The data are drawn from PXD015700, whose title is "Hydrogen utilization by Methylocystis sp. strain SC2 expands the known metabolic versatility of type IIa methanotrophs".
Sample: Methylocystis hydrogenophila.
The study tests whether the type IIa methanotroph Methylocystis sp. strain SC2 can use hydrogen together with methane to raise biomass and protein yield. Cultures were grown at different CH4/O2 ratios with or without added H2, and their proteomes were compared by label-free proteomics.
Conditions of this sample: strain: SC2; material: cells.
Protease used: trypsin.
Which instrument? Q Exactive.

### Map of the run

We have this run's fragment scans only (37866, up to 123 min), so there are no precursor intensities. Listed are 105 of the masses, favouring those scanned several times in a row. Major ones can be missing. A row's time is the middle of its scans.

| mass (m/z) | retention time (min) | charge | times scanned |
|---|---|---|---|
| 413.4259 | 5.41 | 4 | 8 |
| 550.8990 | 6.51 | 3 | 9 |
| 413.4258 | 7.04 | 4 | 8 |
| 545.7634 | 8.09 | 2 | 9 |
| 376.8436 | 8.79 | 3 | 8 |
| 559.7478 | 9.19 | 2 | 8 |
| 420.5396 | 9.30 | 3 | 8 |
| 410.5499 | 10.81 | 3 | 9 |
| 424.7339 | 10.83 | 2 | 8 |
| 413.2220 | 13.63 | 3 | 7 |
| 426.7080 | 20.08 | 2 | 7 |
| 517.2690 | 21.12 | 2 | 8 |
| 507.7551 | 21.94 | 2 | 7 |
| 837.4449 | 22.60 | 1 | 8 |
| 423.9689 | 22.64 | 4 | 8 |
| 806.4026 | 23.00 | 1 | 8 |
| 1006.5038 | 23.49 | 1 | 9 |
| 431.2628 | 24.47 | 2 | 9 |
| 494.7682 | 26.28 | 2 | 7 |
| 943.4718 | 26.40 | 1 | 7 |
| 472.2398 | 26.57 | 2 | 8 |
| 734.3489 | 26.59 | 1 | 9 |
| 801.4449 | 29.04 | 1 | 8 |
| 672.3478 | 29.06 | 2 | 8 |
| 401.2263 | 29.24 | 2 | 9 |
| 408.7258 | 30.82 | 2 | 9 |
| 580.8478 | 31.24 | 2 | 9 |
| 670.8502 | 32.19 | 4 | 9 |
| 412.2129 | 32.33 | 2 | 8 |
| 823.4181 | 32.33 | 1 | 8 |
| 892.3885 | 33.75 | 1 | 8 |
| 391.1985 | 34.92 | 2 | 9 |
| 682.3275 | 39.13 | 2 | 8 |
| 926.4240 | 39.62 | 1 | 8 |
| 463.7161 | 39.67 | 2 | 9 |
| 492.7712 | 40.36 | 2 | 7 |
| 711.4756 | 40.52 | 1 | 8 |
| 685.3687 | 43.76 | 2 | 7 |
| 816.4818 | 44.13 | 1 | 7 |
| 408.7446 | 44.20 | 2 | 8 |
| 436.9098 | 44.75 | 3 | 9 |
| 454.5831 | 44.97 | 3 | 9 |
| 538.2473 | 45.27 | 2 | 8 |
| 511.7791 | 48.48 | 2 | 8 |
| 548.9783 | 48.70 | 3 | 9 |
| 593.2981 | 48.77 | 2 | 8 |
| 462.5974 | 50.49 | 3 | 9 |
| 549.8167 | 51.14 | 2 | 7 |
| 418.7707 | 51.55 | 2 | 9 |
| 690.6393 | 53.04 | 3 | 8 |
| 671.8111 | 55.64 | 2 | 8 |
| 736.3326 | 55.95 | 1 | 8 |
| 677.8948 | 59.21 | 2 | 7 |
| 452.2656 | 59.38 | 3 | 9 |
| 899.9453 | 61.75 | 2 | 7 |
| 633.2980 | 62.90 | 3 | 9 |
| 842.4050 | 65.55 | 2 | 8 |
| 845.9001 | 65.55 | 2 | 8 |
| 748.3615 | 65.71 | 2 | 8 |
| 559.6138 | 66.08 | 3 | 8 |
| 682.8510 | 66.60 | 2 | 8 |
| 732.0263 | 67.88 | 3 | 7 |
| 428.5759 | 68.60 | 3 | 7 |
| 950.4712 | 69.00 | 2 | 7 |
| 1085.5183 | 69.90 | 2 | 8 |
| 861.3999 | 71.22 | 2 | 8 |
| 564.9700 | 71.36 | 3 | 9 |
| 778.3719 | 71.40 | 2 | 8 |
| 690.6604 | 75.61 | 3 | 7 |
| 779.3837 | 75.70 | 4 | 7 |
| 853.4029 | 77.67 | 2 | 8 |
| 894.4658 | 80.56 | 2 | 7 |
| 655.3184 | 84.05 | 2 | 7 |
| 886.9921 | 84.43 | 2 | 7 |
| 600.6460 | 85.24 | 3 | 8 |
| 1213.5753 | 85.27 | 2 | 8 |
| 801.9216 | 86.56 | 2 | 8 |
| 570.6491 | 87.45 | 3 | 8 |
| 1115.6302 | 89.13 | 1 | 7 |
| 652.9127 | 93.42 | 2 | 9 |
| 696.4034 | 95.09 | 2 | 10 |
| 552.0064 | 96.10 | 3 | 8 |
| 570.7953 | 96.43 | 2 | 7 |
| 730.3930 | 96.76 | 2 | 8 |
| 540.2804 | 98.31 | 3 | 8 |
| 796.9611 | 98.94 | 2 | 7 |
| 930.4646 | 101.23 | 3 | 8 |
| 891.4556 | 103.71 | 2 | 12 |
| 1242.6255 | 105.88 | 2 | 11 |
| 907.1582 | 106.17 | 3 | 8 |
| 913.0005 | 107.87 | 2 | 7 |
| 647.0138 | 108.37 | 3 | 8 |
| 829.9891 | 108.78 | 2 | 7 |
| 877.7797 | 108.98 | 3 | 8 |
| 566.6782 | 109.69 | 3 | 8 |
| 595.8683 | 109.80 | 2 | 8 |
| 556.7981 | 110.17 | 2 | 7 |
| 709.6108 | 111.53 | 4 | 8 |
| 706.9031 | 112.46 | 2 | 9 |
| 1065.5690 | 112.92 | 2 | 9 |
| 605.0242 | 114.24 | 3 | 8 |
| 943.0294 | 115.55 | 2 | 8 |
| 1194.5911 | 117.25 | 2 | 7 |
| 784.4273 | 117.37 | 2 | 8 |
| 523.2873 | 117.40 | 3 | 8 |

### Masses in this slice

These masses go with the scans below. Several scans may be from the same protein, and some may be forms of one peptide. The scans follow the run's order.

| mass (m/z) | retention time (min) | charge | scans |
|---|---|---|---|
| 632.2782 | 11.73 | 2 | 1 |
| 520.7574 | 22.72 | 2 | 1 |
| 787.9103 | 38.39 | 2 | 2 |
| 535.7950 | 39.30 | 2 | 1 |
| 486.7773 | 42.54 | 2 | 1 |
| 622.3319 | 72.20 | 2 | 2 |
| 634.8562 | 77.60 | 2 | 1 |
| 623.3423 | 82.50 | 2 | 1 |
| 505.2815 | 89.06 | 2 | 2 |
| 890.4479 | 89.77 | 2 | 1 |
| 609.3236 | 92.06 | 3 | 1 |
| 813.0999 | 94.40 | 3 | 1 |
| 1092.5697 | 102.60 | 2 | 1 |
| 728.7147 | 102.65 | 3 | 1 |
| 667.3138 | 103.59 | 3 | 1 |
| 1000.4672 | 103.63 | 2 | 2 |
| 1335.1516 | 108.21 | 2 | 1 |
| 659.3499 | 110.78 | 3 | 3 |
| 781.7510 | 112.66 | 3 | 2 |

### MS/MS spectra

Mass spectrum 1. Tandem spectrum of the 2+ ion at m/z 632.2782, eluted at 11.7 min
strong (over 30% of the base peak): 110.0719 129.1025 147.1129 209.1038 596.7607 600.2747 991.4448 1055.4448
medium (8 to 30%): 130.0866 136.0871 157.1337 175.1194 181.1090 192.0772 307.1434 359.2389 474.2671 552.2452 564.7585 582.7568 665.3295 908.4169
Call: unknown

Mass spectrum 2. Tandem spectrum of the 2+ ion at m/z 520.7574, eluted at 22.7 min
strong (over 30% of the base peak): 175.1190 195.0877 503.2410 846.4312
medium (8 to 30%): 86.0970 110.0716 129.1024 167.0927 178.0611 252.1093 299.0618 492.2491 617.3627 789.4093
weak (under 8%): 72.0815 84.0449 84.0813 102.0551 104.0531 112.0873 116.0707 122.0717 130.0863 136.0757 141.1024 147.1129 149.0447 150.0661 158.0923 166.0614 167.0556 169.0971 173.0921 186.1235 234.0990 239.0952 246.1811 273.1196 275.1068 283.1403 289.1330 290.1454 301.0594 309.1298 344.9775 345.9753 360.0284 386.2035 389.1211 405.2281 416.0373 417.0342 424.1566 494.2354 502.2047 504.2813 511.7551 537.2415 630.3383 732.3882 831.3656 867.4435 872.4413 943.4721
Call: GHGGDITLDR
Estimated confidence: 99%
Source protein: histidine kinase (F7D13_00845, A0ABX6EDC4, Methylocystis rosea)
Fragment assignments:
86.0970: immonium L/I
110.0716: immonium H
112.0873: immonium R-NH3
158.0923: y1-NH3
167.0927: a2
175.1190: y1
195.0877: b2
234.0990: b3-H2O
252.1093: b3
273.1196: y2-NH3
290.1454: y2
309.1298: b4
386.2035: y3-NH3
424.1566: b5
492.2491: y9²⁺
504.2813: y4
511.7551: precursor-H2O²⁺
537.2415: b6
617.3627: y5
732.3882: y6
789.4093: y7
846.4312: y8

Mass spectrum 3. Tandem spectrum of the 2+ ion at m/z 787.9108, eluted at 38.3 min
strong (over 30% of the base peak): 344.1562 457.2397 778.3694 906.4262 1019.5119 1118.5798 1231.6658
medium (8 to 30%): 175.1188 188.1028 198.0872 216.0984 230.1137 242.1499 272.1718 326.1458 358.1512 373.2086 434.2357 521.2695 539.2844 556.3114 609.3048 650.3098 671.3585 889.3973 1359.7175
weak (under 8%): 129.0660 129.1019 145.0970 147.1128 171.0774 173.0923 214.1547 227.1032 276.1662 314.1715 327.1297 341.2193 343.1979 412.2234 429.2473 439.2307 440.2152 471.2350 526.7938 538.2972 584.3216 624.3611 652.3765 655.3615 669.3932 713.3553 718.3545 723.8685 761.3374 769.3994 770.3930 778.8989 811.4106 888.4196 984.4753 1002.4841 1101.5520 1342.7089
Call: NTQIVLQQESGTTR
Estimated confidence: 99%
Source protein: a variant or close relative of Methylmalonyl-CoA mutase (EHO51_10705, A0A3G8M797, Methylocystis rosea)
Fragment assignments:
175.1188: y1
188.1028: a2
198.0872: b2-H2O
214.1547: internal-QI-CO
216.0984: b2
230.1137: internal-TQ
242.1499: internal-QI
276.1662: y2
326.1458: b3-H2O
327.1297: b3-NH3
341.2193: internal-QIV
343.1979: internal-TQI
344.1562: b3
429.2473: a4
434.2357: y4
439.2307: b4-H2O
440.2152: b4-NH3
457.2397: b4
521.2695: y5
538.2972: b5-H2O
539.2844: b5-NH3
556.3114: b5
650.3098: y6
669.3932: b6
671.3585: y12-H2O²⁺
761.3374: y7-NH3
778.3694: y7
778.8989: precursor-H2O²⁺
888.4196: y8-H2O
889.3973: y8-NH3
906.4262: y8
1002.4841: y9-NH3
1019.5119: y9
1101.5520: y10-NH3
1118.5798: y10
1231.6658: y11
1359.7175: y12

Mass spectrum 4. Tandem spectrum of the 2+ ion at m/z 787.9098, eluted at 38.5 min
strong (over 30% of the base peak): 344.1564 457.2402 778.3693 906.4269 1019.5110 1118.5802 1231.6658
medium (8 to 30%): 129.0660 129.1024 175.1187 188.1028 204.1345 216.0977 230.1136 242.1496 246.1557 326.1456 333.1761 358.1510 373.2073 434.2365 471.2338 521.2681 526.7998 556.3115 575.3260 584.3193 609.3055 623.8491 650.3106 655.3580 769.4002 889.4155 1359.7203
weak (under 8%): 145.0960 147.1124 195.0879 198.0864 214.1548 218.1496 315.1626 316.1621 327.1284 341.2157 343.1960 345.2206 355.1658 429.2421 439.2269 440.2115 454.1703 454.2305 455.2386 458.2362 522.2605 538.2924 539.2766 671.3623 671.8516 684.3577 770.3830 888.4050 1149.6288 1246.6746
Same precursor as scan 3 and at about the same time. Shared peaks include scan 3's y5, y6, y7, y8, y9, y10, y11 and y12.
Call: NTQIVLQQESGTTR
Estimated confidence: 99%
Source protein: a variant or close relative of Methylmalonyl-CoA mutase (EHO51_10705, A0A3G8M797, Methylocystis rosea)
Fragment assignments:
175.1187: y1
188.1028: a2
198.0864: b2-H2O
214.1548: internal-QI-CO
216.0977: b2
230.1136: internal-TQ
242.1496: internal-QI
316.1621: a3
326.1456: b3-H2O
327.1284: b3-NH3
341.2157: internal-QIV
343.1960: internal-TQI
344.1564: b3
429.2421: a4
434.2365: y4
439.2269: b4-H2O
440.2115: b4-NH3
457.2402: b4
521.2681: y5
539.2766: b5-NH3
556.3115: b5
650.3106: y6
671.3623: y12-H2O²⁺
671.8516: y12-NH3²⁺
778.3693: y7
906.4269: y8
1019.5110: y9
1118.5802: y10
1231.6658: y11
1359.7203: y12

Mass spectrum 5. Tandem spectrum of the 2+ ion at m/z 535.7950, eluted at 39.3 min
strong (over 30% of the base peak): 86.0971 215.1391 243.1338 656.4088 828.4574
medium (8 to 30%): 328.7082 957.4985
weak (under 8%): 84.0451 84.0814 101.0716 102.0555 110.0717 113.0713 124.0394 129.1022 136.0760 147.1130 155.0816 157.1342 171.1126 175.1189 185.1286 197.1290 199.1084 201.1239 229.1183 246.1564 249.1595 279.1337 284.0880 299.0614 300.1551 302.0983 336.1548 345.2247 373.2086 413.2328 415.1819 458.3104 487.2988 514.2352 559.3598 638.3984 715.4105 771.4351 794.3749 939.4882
Call: IEGDPTIVAR
Estimated confidence: 99%
Source protein: histidine kinase (F7D13_00845, A0ABX6EDC4, Methylocystis rosea)
Fragment assignments:
84.0451: immonium E-H2O
86.0971: immonium L/I
102.0555: immonium E
171.1126: internal-VA
175.1189: y1
199.1084: internal-PT
215.1391: a2
243.1338: b2
246.1564: y2
284.0880: internal-EGD-H2O
300.1551: b3
302.0983: internal-EGD
328.7082: y6²⁺
345.2247: y3
415.1819: b4
458.3104: y4
559.3598: y5
638.3984: y6-H2O
656.4088: y6
771.4351: y7
828.4574: y8
939.4882: y9-H2O
957.4985: y9

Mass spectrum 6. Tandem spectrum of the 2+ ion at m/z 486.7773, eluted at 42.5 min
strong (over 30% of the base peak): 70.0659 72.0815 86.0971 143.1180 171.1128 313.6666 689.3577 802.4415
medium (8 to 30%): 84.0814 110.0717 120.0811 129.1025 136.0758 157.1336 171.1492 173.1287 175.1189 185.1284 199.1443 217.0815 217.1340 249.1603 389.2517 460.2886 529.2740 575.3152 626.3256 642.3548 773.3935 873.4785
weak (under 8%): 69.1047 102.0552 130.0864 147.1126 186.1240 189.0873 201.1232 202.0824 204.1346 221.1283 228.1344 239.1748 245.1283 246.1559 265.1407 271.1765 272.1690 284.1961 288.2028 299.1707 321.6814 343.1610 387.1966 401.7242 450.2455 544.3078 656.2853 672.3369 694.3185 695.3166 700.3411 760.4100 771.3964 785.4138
Call: VALNDATLR
Estimated confidence: 99%
Source protein: histidine kinase (F7D13_00845, A0ABX6EDC4, Methylocystis rosea)
Fragment assignments:
72.0815: immonium V
86.0971: immonium L/I
143.1180: a2
157.1336: internal-AL-CO
171.1128: b2
175.1189: y1
185.1284: internal-AL
228.1344: internal-LN
271.1765: y2-NH3
284.1961: b3
288.2028: y2
299.1707: internal-ALN
343.1610: internal-LND
389.2517: y3
401.7242: y7²⁺
460.2886: y4
575.3152: y5
672.3369: y6-NH3
689.3577: y6
785.4138: y7-NH3
802.4415: y7
873.4785: y8

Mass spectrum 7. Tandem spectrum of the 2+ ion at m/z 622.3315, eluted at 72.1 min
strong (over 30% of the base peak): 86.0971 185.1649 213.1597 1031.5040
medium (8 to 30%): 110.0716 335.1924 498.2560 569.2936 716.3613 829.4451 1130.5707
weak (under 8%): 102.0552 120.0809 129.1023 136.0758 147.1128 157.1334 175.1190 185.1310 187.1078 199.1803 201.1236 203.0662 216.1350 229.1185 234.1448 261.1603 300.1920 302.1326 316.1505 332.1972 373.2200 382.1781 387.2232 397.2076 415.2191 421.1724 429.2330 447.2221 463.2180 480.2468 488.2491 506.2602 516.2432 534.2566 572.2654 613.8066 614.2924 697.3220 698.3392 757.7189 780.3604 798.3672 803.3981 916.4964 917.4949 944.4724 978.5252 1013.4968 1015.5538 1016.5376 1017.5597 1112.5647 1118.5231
Call: IVSDIFAYTSK
Estimated confidence: 99%
Source protein: Methylmalonyl-CoA mutase (EHO51_10705, A0A3G8M797, Methylocystis rosea)
Fragment assignments:
86.0971: immonium L/I
120.0809: immonium F
129.1023: y1-H2O
136.0758: immonium Y
147.1128: y1
185.1649: a2
187.1078: internal-VS
201.1236: internal-DI-CO
203.0662: internal-SD
213.1597: b2
216.1350: y2-H2O
229.1185: internal-DI
234.1448: y2
261.1603: internal-IF
300.1920: b3
302.1326: internal-VSD
316.1505: internal-SDI
332.1972: internal-IFA
335.1924: y3
382.1781: internal-FAY
387.2232: a4
397.2076: b4-H2O
415.2191: b4
447.2221: internal-DIFA
463.2180: internal-SDIF
480.2468: y4-H2O
498.2560: y4
569.2936: y5
716.3613: y6
829.4451: y7
944.4724: y8
1013.4968: y9-H2O
1031.5040: y9
1112.5647: y10-H2O
1130.5707: y10

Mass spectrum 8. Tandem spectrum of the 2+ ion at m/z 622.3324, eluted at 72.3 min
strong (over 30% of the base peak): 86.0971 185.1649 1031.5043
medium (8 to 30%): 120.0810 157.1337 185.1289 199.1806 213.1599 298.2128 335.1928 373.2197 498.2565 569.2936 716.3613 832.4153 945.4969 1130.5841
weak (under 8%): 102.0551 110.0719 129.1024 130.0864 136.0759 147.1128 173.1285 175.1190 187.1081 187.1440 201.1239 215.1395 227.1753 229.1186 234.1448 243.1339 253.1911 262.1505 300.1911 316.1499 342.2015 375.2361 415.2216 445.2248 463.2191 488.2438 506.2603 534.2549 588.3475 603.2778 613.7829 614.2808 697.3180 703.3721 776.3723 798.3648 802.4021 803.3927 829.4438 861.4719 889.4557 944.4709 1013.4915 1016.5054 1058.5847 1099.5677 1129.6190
Same precursor as scan 7 and at about the same time. Shared peaks include that scan's y2, y3, y4, y5, y6, y7, y8 and y9.
Call: IVSDIFAYTSK
Estimated confidence: 99%
Source protein: Methylmalonyl-CoA mutase (EHO51_10705, A0A3G8M797, Methylocystis rosea)
Fragment assignments:
86.0971: immonium L/I
120.0810: immonium F
129.1024: y1-H2O
130.0864: y1-NH3
136.0759: immonium Y
147.1128: y1
185.1649: a2
187.1081: internal-VS
201.1239: internal-DI-CO
213.1599: b2
229.1186: internal-DI
234.1448: y2
300.1911: b3
316.1499: internal-SDI
335.1928: y3
415.2216: b4
463.2191: internal-SDIF
498.2565: y4
569.2936: y5
716.3613: y6
829.4438: y7
944.4709: y8
1013.4915: y9-H2O
1031.5043: y9

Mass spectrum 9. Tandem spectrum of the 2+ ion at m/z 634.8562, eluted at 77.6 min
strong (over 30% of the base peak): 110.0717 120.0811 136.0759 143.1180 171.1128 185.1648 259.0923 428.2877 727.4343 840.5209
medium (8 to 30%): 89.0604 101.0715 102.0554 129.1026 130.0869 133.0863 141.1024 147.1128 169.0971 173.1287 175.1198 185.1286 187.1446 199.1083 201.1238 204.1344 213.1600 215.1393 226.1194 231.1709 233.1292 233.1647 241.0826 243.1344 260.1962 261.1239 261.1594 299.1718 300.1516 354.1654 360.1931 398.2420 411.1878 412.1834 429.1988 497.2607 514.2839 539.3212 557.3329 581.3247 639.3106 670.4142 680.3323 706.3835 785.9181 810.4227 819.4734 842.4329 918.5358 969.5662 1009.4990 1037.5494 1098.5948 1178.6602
Call: GLEELGLEPALK
Estimated confidence: 99%
Source protein: Oxygen sensor histidine kinase NreB (F7D13_08050, A0ABX6EHE2, Methylocystis rosea)
Fragment assignments:
102.0554: immonium E
129.1026: y1-H2O
130.0869: y1-NH3
143.1180: a2
147.1128: y1
171.1128: b2
260.1962: y2
300.1516: b3
411.1878: b4-H2O
428.2877: y4
429.1988: b4
539.3212: y5-H2O
557.3329: y5
670.4142: y6
727.4343: y7
840.5209: y8
969.5662: y9
1098.5948: y10
Apparently also in the isolation window: APGAFSHPTVPSAHPYVLLNFQGK, 4+, precursor 634.58. Ions: b2 169.0971, y2 204.1344, b3 226.1194, y6 706.3835, y7 819.4734, y8 918.5358, y10 1178.6602

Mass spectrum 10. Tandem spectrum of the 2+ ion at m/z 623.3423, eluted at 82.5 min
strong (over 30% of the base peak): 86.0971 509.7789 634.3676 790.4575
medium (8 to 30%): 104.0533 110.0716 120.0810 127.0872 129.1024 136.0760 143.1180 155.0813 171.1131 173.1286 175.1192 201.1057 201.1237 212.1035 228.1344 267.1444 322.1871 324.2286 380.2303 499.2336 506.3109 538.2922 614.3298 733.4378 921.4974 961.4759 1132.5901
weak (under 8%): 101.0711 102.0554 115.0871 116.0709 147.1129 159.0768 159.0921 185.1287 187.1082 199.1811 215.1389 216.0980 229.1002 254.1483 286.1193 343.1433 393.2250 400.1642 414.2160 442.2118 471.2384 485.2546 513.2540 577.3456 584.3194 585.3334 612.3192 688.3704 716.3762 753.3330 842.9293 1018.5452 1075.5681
Call: LGGPMGVGALAFR
Estimated confidence: 99%
Source protein: Cysteine desulfurase (F7D13_00540, A0ABX6ECF3, Methylocystis rosea)
Fragment assignments:
86.0971: immonium L/I
104.0533: immonium M
120.0810: immonium F
127.0872: internal-GP-CO
143.1180: a2
155.0813: internal-GP
171.1131: b2
175.1192: y1
185.1287: internal-AL
201.1057: internal-PM-CO
212.1035: internal-GGP
228.1344: b3
229.1002: internal-PM
322.1871: y2
343.1433: internal-GGPM
393.2250: y3
442.2118: internal-PMGVG
485.2546: a6
506.3109: y4
509.7789: y10²⁺
513.2540: b6
538.2922: y11²⁺
577.3456: y5
584.3194: a7
612.3192: b7
634.3676: y6
733.4378: y7
790.4575: y8
921.4974: y9
1018.5452: y10
1075.5681: y11
1132.5901: y12

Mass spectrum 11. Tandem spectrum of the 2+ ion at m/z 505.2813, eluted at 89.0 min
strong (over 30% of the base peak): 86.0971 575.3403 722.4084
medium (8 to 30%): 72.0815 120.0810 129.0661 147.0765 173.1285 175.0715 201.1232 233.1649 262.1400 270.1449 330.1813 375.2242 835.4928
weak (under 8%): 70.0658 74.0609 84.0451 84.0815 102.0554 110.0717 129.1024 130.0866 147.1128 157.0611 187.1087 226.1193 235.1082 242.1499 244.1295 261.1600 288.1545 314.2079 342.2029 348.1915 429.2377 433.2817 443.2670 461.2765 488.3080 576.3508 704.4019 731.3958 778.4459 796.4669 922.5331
Call: SSLFSLLDK
Estimated confidence: 99%
Source protein: histidine kinase (F7D13_00845, A0ABX6EDC4, Methylocystis rosea)
Fragment assignments:
84.0815: immonium K-NH3
86.0971: immonium L/I
120.0810: immonium F
129.1024: y1-H2O
130.0866: y1-NH3
147.0765: a2
147.1128: y1
157.0611: b2-H2O
173.1285: internal-SL-CO
175.0715: b2
201.1232: internal-SL
233.1649: internal-LF-CO
235.1082: internal-FS
244.1295: y2-H2O
261.1600: internal-LF
262.1400: y2
270.1449: b3-H2O
288.1545: b3
314.2079: internal-SLL
330.1813: internal-SLF-H2O
342.2029: internal-LLD
348.1915: internal-SLF
375.2242: y3
429.2377: internal-SLLD
461.2765: internal-LFSL
488.3080: y4
575.3403: y5
704.4019: y6-H2O
722.4084: y6
835.4928: y7
922.5331: y8

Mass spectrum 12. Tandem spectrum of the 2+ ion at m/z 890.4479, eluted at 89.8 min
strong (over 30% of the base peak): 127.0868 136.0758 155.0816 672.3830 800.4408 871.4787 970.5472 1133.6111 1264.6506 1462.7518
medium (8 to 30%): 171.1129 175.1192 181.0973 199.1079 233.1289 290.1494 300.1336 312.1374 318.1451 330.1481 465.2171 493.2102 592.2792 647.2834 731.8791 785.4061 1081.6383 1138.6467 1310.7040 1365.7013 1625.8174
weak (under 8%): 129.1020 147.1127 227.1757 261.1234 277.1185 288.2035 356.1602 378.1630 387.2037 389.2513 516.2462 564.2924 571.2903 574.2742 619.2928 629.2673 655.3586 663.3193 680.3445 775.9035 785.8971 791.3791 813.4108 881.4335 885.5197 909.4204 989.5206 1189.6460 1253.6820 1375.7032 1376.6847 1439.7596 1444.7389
Call: GPYPTMYVAQPWTIR
Estimated confidence: 99%
Source protein: Methylmalonyl-CoA mutase (EHO51_10705, A0A3G8M797, Methylocystis rosea)
Fragment assignments:
127.0868: a2
136.0758: immonium Y
155.0816: b2
171.1129: internal-VA
175.1192: y1
181.0973: internal-PT-H2O
199.1079: internal-PT
233.1289: internal-PY-CO
261.1234: internal-PY
288.2035: y2
290.1494: a3
300.1336: b3-H2O
312.1374: internal-PTM-H2O
318.1451: b3
330.1481: internal-PTM
389.2513: y3
465.2171: internal-MYVA
493.2102: internal-YPTM
516.2462: b5
592.2792: internal-PTMYV
619.2928: a6
647.2834: b6
655.3586: y5-NH3
663.3193: internal-PTMYVA
672.3830: y5
731.8791: y12²⁺
800.4408: y6
813.4108: y13²⁺
871.4787: y7
909.4204: b8
970.5472: y8
1133.6111: y9
1264.6506: y10
1365.7013: y11
1444.7389: y12-H2O
1462.7518: y12
1625.8174: y13

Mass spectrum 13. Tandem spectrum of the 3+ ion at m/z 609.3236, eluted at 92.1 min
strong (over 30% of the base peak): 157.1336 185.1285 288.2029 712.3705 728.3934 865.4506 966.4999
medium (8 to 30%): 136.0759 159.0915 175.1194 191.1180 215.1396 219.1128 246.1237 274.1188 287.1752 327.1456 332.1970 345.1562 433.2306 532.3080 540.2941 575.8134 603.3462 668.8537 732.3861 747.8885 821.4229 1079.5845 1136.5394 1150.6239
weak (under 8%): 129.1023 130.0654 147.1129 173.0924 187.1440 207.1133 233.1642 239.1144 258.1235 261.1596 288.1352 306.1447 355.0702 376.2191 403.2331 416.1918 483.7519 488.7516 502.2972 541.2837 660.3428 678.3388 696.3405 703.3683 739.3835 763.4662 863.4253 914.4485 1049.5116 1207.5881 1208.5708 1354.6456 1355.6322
Call: ALFASWALTHPEVDLR
Estimated confidence: 99%
Source protein: Oxygen sensor histidine kinase NreB (F7D13_08050, A0ABX6EHE2, Methylocystis rosea)
Fragment assignments:
157.1336: a2
159.0915: immonium W
175.1194: y1
185.1285: b2
187.1440: internal-LT-CO
191.1180: internal-FA-CO
215.1396: internal-LT
219.1128: internal-FA
233.1642: internal-LF-CO
239.1144: internal-TH
246.1237: internal-SW-CO
258.1235: internal-WA
261.1596: internal-LF
274.1188: internal-SW
288.1352: internal-FAS-H2O
288.2029: y2
306.1447: internal-FAS
327.1456: internal-ASW-H2O
332.1970: b3
345.1562: internal-ASW
403.2331: b4
416.1918: internal-ASWA
433.2306: y7²⁺
483.7519: y8²⁺
502.2972: y4
540.2941: y9²⁺
575.8134: y10²⁺
660.3428: y11-NH3²⁺
668.8537: y11²⁺
703.3683: b13-H2O²⁺
712.3705: b13²⁺
728.3934: y6
747.8885: y13²⁺
821.4229: y14²⁺
865.4506: y7
966.4999: y8
1079.5845: y9
1150.6239: y10

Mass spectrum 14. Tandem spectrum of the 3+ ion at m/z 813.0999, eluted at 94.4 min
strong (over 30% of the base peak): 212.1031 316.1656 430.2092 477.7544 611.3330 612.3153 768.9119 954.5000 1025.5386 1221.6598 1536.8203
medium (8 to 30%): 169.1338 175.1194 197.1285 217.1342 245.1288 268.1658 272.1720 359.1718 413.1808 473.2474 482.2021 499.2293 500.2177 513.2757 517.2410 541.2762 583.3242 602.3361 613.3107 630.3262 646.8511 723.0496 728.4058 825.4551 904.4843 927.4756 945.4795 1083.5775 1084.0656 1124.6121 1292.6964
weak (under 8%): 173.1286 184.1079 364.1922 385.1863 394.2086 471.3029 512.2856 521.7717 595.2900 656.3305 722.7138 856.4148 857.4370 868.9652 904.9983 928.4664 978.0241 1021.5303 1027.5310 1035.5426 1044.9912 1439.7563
Call: SAIPNFASIPFAPVAPEQEAKPR
Estimated confidence: 99%
Source protein: a variant or close relative of Methylmalonyl-CoA mutase (EHO51_10705, A0A3G8M797, Methylocystis rosea)
Fragment assignments:
169.1338: internal-PV-CO
175.1194: y1
184.1079: internal-PN-CO
197.1285: internal-PV
212.1031: internal-PN
217.1342: internal-PF-CO
245.1288: internal-PF
268.1658: internal-APV
272.1720: y2
316.1656: internal-PFA
359.1718: internal-PNF
430.2092: internal-PNFA
471.3029: y4
477.7544: y8²⁺
512.2856: internal-PFAPV
513.2757: y9²⁺
517.2410: internal-PNFAS
583.3242: y5-NH3
611.3330: y11²⁺
612.3153: b6-H2O
630.3262: b6
646.8511: y12²⁺
722.7138: y20³⁺
723.0496: y20³⁺ iso1
728.4058: y6
768.9119: y14²⁺
825.4551: y15²⁺
868.9652: y16²⁺
904.4843: y17²⁺
954.5000: y8
978.0241: y18²⁺
1025.5386: y9
1124.6121: y10
1221.6598: y11
1292.6964: y12
1439.7563: y13
1536.8203: y14

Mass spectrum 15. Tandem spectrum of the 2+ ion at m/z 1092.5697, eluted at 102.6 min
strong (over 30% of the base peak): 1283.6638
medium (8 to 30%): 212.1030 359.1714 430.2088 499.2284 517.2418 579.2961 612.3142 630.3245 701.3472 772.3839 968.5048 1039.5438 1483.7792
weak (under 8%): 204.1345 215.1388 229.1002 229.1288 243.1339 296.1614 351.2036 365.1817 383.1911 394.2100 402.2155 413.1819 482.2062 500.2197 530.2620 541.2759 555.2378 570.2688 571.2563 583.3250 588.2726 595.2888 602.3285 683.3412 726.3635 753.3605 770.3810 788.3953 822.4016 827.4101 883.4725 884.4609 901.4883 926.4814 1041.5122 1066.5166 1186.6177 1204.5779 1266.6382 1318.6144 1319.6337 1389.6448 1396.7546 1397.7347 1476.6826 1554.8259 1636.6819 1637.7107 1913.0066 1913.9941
Against scan 14, this peptide measures about 253.15 Da lighter. Shared peaks include scan 14's b6. Moved by the same mass: scan 14's y8 to 701.3472 (y6 here), y9 to 772.3839 (y7 here), y11 to 968.5048 (y9 here), y12 to 1039.5438 (y10 here), y13 to 1186.6177 (y11 here).
Call: SAIPNFASIPFAPVAPEQEAK
Estimated confidence: 90%
Source protein: a variant or close relative of Methylmalonyl-CoA mutase (EHO51_10705, A0A3G8M797, Methylocystis rosea)
Fragment assignments:
212.1030: internal-PN
351.2036: b4-H2O
359.1714: internal-PNF
430.2088: internal-PNFA
517.2418: internal-PNFAS
555.2378: internal-PEQEA
583.3250: internal-PFAPVA
602.3285: a6
612.3142: b6-H2O
630.3245: b6
701.3472: y6
770.3810: b8-H2O
772.3839: y7
788.3953: b8
883.4725: b9-H2O
884.4609: b9-NH3
901.4883: b9
968.5048: y9
1039.5438: y10
1186.6177: y11
1266.6382: y12-NH3
1283.6638: y12
1396.7546: y13
1483.7792: b15
1554.8259: y15
1913.0066: y18
1913.9941: y18 iso1

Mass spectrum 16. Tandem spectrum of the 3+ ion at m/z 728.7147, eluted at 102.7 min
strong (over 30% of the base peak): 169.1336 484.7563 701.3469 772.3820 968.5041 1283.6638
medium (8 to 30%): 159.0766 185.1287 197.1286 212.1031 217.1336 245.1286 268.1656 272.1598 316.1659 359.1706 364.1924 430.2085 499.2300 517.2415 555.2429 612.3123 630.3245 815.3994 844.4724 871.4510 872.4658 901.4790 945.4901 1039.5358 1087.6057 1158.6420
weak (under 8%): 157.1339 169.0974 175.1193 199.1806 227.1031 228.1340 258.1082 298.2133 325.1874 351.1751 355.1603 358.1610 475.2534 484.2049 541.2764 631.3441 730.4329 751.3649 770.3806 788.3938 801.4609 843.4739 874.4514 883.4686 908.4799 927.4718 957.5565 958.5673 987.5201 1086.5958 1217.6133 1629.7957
Same neutral mass as scan 15, in a different charge state and at about the same time. The peaks in common include that scan's b6, b8, b9, y6, y7, y9, y10 and y12.
Call: SAIPNFASIPFAPVAPEQEAK
Estimated confidence: 99%
Source protein: a variant or close relative of Methylmalonyl-CoA mutase (EHO51_10705, A0A3G8M797, Methylocystis rosea)
Fragment assignments:
157.1339: internal-AI-CO
159.0766: b2
169.0974: internal-AP
169.1336: internal-PV-CO
185.1287: internal-AI
197.1286: internal-PV
212.1031: internal-PN
217.1336: internal-PF-CO
227.1031: internal-PE
245.1286: internal-PF
258.1082: internal-EQ
268.1656: internal-APV
272.1598: b3
316.1659: internal-PFA
325.1874: internal-IPN
351.1751: y6²⁺
355.1603: internal-PEQ
359.1706: internal-PNF
430.2085: internal-PNFA
475.2534: y4
484.2049: internal-PEQE
484.7563: y9²⁺
517.2415: internal-PNFAS
555.2429: internal-PEQEA
612.3123: b6-H2O
630.3245: b6
701.3469: y6
770.3806: b8-H2O
772.3820: y7
788.3938: b8
871.4510: y8
883.4686: b9-H2O
901.4790: b9
968.5041: y9
1039.5358: y10
1283.6638: y12

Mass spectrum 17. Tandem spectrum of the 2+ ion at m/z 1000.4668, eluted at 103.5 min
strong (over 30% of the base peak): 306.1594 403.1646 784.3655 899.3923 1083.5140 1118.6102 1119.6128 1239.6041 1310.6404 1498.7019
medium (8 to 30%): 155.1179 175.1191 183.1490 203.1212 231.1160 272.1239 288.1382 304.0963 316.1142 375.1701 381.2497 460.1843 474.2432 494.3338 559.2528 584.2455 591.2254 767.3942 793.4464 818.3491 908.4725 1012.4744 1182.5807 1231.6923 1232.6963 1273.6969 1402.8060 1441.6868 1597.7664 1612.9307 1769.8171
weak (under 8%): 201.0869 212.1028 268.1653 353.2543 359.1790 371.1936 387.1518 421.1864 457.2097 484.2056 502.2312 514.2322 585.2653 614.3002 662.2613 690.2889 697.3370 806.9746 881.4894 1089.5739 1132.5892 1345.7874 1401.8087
Call: VMGDVGMAGVAIDSIYDMR
Estimated confidence: 99%
Source protein: Methylmalonyl-CoA mutase (EHO51_10705, A0A3G8M797, Methylocystis rosea)
Fragment assignments:
175.1191: y1
203.1212: a2
231.1160: b2
272.1239: internal-GDV
288.1382: b3
304.0963: internal-MGD
306.1594: y2
375.1701: a4
403.1646: b4
421.1864: y3
502.2312: b5
559.2528: b6
584.2455: y4
690.2889: b7
697.3370: y5
784.3655: y6
818.3491: b9
899.3923: y7
1012.4744: y8
1083.5140: y9
1182.5807: y10
1239.6041: y11
1310.6404: y12
1441.6868: y13
1498.7019: y14
1597.7664: y15
1769.8171: y17

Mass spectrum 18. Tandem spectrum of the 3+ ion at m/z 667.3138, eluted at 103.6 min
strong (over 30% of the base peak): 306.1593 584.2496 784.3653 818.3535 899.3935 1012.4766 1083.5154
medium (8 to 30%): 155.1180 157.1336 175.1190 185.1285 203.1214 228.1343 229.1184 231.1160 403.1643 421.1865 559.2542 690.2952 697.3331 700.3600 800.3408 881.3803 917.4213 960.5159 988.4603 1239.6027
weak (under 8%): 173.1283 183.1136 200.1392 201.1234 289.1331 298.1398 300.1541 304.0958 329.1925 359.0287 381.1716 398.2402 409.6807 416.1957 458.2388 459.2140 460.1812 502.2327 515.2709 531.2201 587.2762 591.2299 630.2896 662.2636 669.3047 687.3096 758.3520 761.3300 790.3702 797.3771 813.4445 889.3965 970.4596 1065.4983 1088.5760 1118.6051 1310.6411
The same neutral mass as scan 17, in a different charge state and at about the same time. Shared peaks include scan 17's y4, y5, y6, y7, y8, y9, y11 and y12.
Call: VMGDVGMAGVAIDSIYDMR
Estimated confidence: 99%
Source protein: Methylmalonyl-CoA mutase (EHO51_10705, A0A3G8M797, Methylocystis rosea)
Fragment assignments:
157.1336: internal-AI-CO
173.1283: internal-SI-CO
175.1190: y1
183.1136: internal-SI-H2O
185.1285: internal-AI
201.1234: internal-SI
203.1214: a2
228.1343: internal-AGV
229.1184: internal-ID
231.1160: b2
289.1331: y2-NH3
300.1541: internal-AID
304.0958: internal-MGD
306.1593: y2
403.1643: b4
421.1865: y3
502.2327: b5
559.2542: b6
584.2496: y4
690.2952: b7
697.3331: y5
761.3300: b8
784.3653: y6
800.3408: b9-H2O
818.3535: b9
881.3803: y7-H2O
899.3935: y7
917.4213: b10
988.4603: b11
1012.4766: y8
1065.4983: y9-H2O
1083.5154: y9
1239.6027: y11
1310.6411: y12
Apparently also in the isolation window: NPADQTVAIQFLLEEGPR, 3+, precursor 666.68. Ions: y3 329.1925, y4 458.2388, y5 587.2762, y6 700.3600, b8 797.3771, y7 813.4445, y8 960.5159, y9 1088.5760

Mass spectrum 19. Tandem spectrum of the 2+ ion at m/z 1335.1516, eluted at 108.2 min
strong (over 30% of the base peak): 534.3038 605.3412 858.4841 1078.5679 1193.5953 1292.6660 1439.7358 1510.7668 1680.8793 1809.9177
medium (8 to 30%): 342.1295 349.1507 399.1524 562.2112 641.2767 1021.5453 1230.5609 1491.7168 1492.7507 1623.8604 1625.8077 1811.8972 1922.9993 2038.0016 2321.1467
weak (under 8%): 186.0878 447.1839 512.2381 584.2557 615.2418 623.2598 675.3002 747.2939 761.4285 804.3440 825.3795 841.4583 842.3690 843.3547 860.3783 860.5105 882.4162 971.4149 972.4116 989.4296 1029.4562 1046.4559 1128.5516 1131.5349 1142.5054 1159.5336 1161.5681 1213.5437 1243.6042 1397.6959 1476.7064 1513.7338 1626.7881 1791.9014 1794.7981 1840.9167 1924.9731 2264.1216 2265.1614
Call: NAYGPEDIEGLAFVDGYPGVAPYVR
Estimated confidence: 99%
Source protein: Methylmalonyl-CoA mutase (EHO51_10705, A0A3G8M797, Methylocystis rosea)
Fragment assignments:
186.0878: b2
342.1295: internal-PED
349.1507: b3
399.1524: internal-GPED
534.3038: y4
584.2557: internal-PEDIE
605.3412: y5
615.2418: b6-NH3
641.2767: internal-PEDIEG
747.2939: b7
761.4285: y7
841.4583: y8-NH3
842.3690: b8-H2O
843.3547: b8-NH3
858.4841: y8
860.3783: b8
971.4149: b9-H2O
989.4296: b9
1021.5453: y9
1078.5679: y10
1131.5349: a11
1142.5054: b11-NH3
1159.5336: b11
1193.5953: y11
1213.5437: b12-NH3
1230.5609: b12
1292.6660: y12
1439.7358: y13
1476.7064: b14
1492.7507: y14-H2O
1510.7668: y14
1623.8604: y15
1680.8793: y16
1791.9014: y17-H2O
1794.7981: b17-NH3
1809.9177: y17
1922.9993: y18
2264.1216: y21
2321.1467: y22

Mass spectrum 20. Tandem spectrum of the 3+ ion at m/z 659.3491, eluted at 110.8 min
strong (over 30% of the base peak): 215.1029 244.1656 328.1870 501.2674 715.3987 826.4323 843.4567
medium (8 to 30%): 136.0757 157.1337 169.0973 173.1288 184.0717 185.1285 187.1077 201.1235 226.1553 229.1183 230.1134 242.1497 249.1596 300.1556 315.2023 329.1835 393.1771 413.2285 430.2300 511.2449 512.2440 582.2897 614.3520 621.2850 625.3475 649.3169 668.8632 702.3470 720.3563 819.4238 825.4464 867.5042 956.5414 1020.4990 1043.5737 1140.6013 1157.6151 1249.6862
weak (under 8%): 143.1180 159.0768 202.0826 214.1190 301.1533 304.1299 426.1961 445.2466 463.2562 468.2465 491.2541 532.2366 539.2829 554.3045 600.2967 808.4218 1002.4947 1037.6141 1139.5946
Call: no peptide assigned

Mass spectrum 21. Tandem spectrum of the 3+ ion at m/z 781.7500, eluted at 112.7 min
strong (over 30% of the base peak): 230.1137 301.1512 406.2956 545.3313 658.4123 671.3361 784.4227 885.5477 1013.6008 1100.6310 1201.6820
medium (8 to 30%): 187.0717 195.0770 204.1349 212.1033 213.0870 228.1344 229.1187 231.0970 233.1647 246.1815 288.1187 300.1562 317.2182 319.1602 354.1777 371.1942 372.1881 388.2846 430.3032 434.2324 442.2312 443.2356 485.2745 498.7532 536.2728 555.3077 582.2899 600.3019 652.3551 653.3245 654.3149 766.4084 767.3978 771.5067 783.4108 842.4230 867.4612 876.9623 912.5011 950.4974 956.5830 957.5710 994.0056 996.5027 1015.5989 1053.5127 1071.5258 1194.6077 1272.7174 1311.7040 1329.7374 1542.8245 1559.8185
Call: unknown

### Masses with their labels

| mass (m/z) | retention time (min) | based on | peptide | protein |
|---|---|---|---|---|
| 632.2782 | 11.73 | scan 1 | not assigned | - |
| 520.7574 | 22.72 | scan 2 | GHGGDITLDR | histidine kinase (A0ABX6EDC4) |
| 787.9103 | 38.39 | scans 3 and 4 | NTQIVLQQESGTTR | a variant or close relative of Methylmalonyl-CoA mutase (A0A3G8M797) |
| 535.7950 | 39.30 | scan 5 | IEGDPTIVAR | histidine kinase (A0ABX6EDC4) |
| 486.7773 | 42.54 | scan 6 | VALNDATLR | histidine kinase (A0ABX6EDC4) |
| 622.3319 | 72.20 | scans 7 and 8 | IVSDIFAYTSK | Methylmalonyl-CoA mutase (A0A3G8M797) |
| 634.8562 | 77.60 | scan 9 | GLEELGLEPALK | Oxygen sensor histidine kinase NreB (A0ABX6EHE2) |
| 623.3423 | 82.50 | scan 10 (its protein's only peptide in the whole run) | LGGPMGVGALAFR | Cysteine desulfurase (A0ABX6ECF3) (rests on one peptide) |
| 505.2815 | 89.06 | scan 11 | SSLFSLLDK | histidine kinase (A0ABX6EDC4) |
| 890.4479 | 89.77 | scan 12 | GPYPTMYVAQPWTIR | Methylmalonyl-CoA mutase (A0A3G8M797) |
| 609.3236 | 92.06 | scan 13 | ALFASWALTHPEVDLR | Oxygen sensor histidine kinase NreB (A0ABX6EHE2) |
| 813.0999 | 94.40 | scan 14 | SAIPNFASIPFAPVAPEQEAKPR | a variant or close relative of Methylmalonyl-CoA mutase (A0A3G8M797) |
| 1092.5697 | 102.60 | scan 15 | SAIPNFASIPFAPVAPEQEAK | a variant or close relative of Methylmalonyl-CoA mutase (A0A3G8M797) |
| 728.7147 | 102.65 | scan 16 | SAIPNFASIPFAPVAPEQEAK | a variant or close relative of Methylmalonyl-CoA mutase (A0A3G8M797) |
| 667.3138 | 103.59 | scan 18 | VMGDVGMAGVAIDSIYDMR | Methylmalonyl-CoA mutase (A0A3G8M797) |
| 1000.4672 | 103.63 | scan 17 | VMGDVGMAGVAIDSIYDMR | Methylmalonyl-CoA mutase (A0A3G8M797) |
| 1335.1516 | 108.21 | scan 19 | NAYGPEDIEGLAFVDGYPGVAPYVR | Methylmalonyl-CoA mutase (A0A3G8M797) |
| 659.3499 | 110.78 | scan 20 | not assigned | - |
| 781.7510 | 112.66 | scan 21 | not assigned | - |

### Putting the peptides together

- Scans 2, 5, 6 and 11: 4 peptides of histidine kinase (F7D13_00845, A0ABX6EDC4, Methylocystis rosea). These scans cover residues 120-128, 157-165, 341-350 and 433-442 of its 456 residues.
- Scans 3, 4, 7, 8, 12, 14, 15, 16, 17, 18 and 19: 7 peptides of Methylmalonyl-CoA mutase (EHO51_10705, A0A3G8M797, Methylocystis rosea) or of its close relatives.
- Scans 9 and 13: 2 peptides of Oxygen sensor histidine kinase NreB (F7D13_08050, A0ABX6EHE2, Methylocystis rosea). These scans cover residues 321-348 of its 469 residues.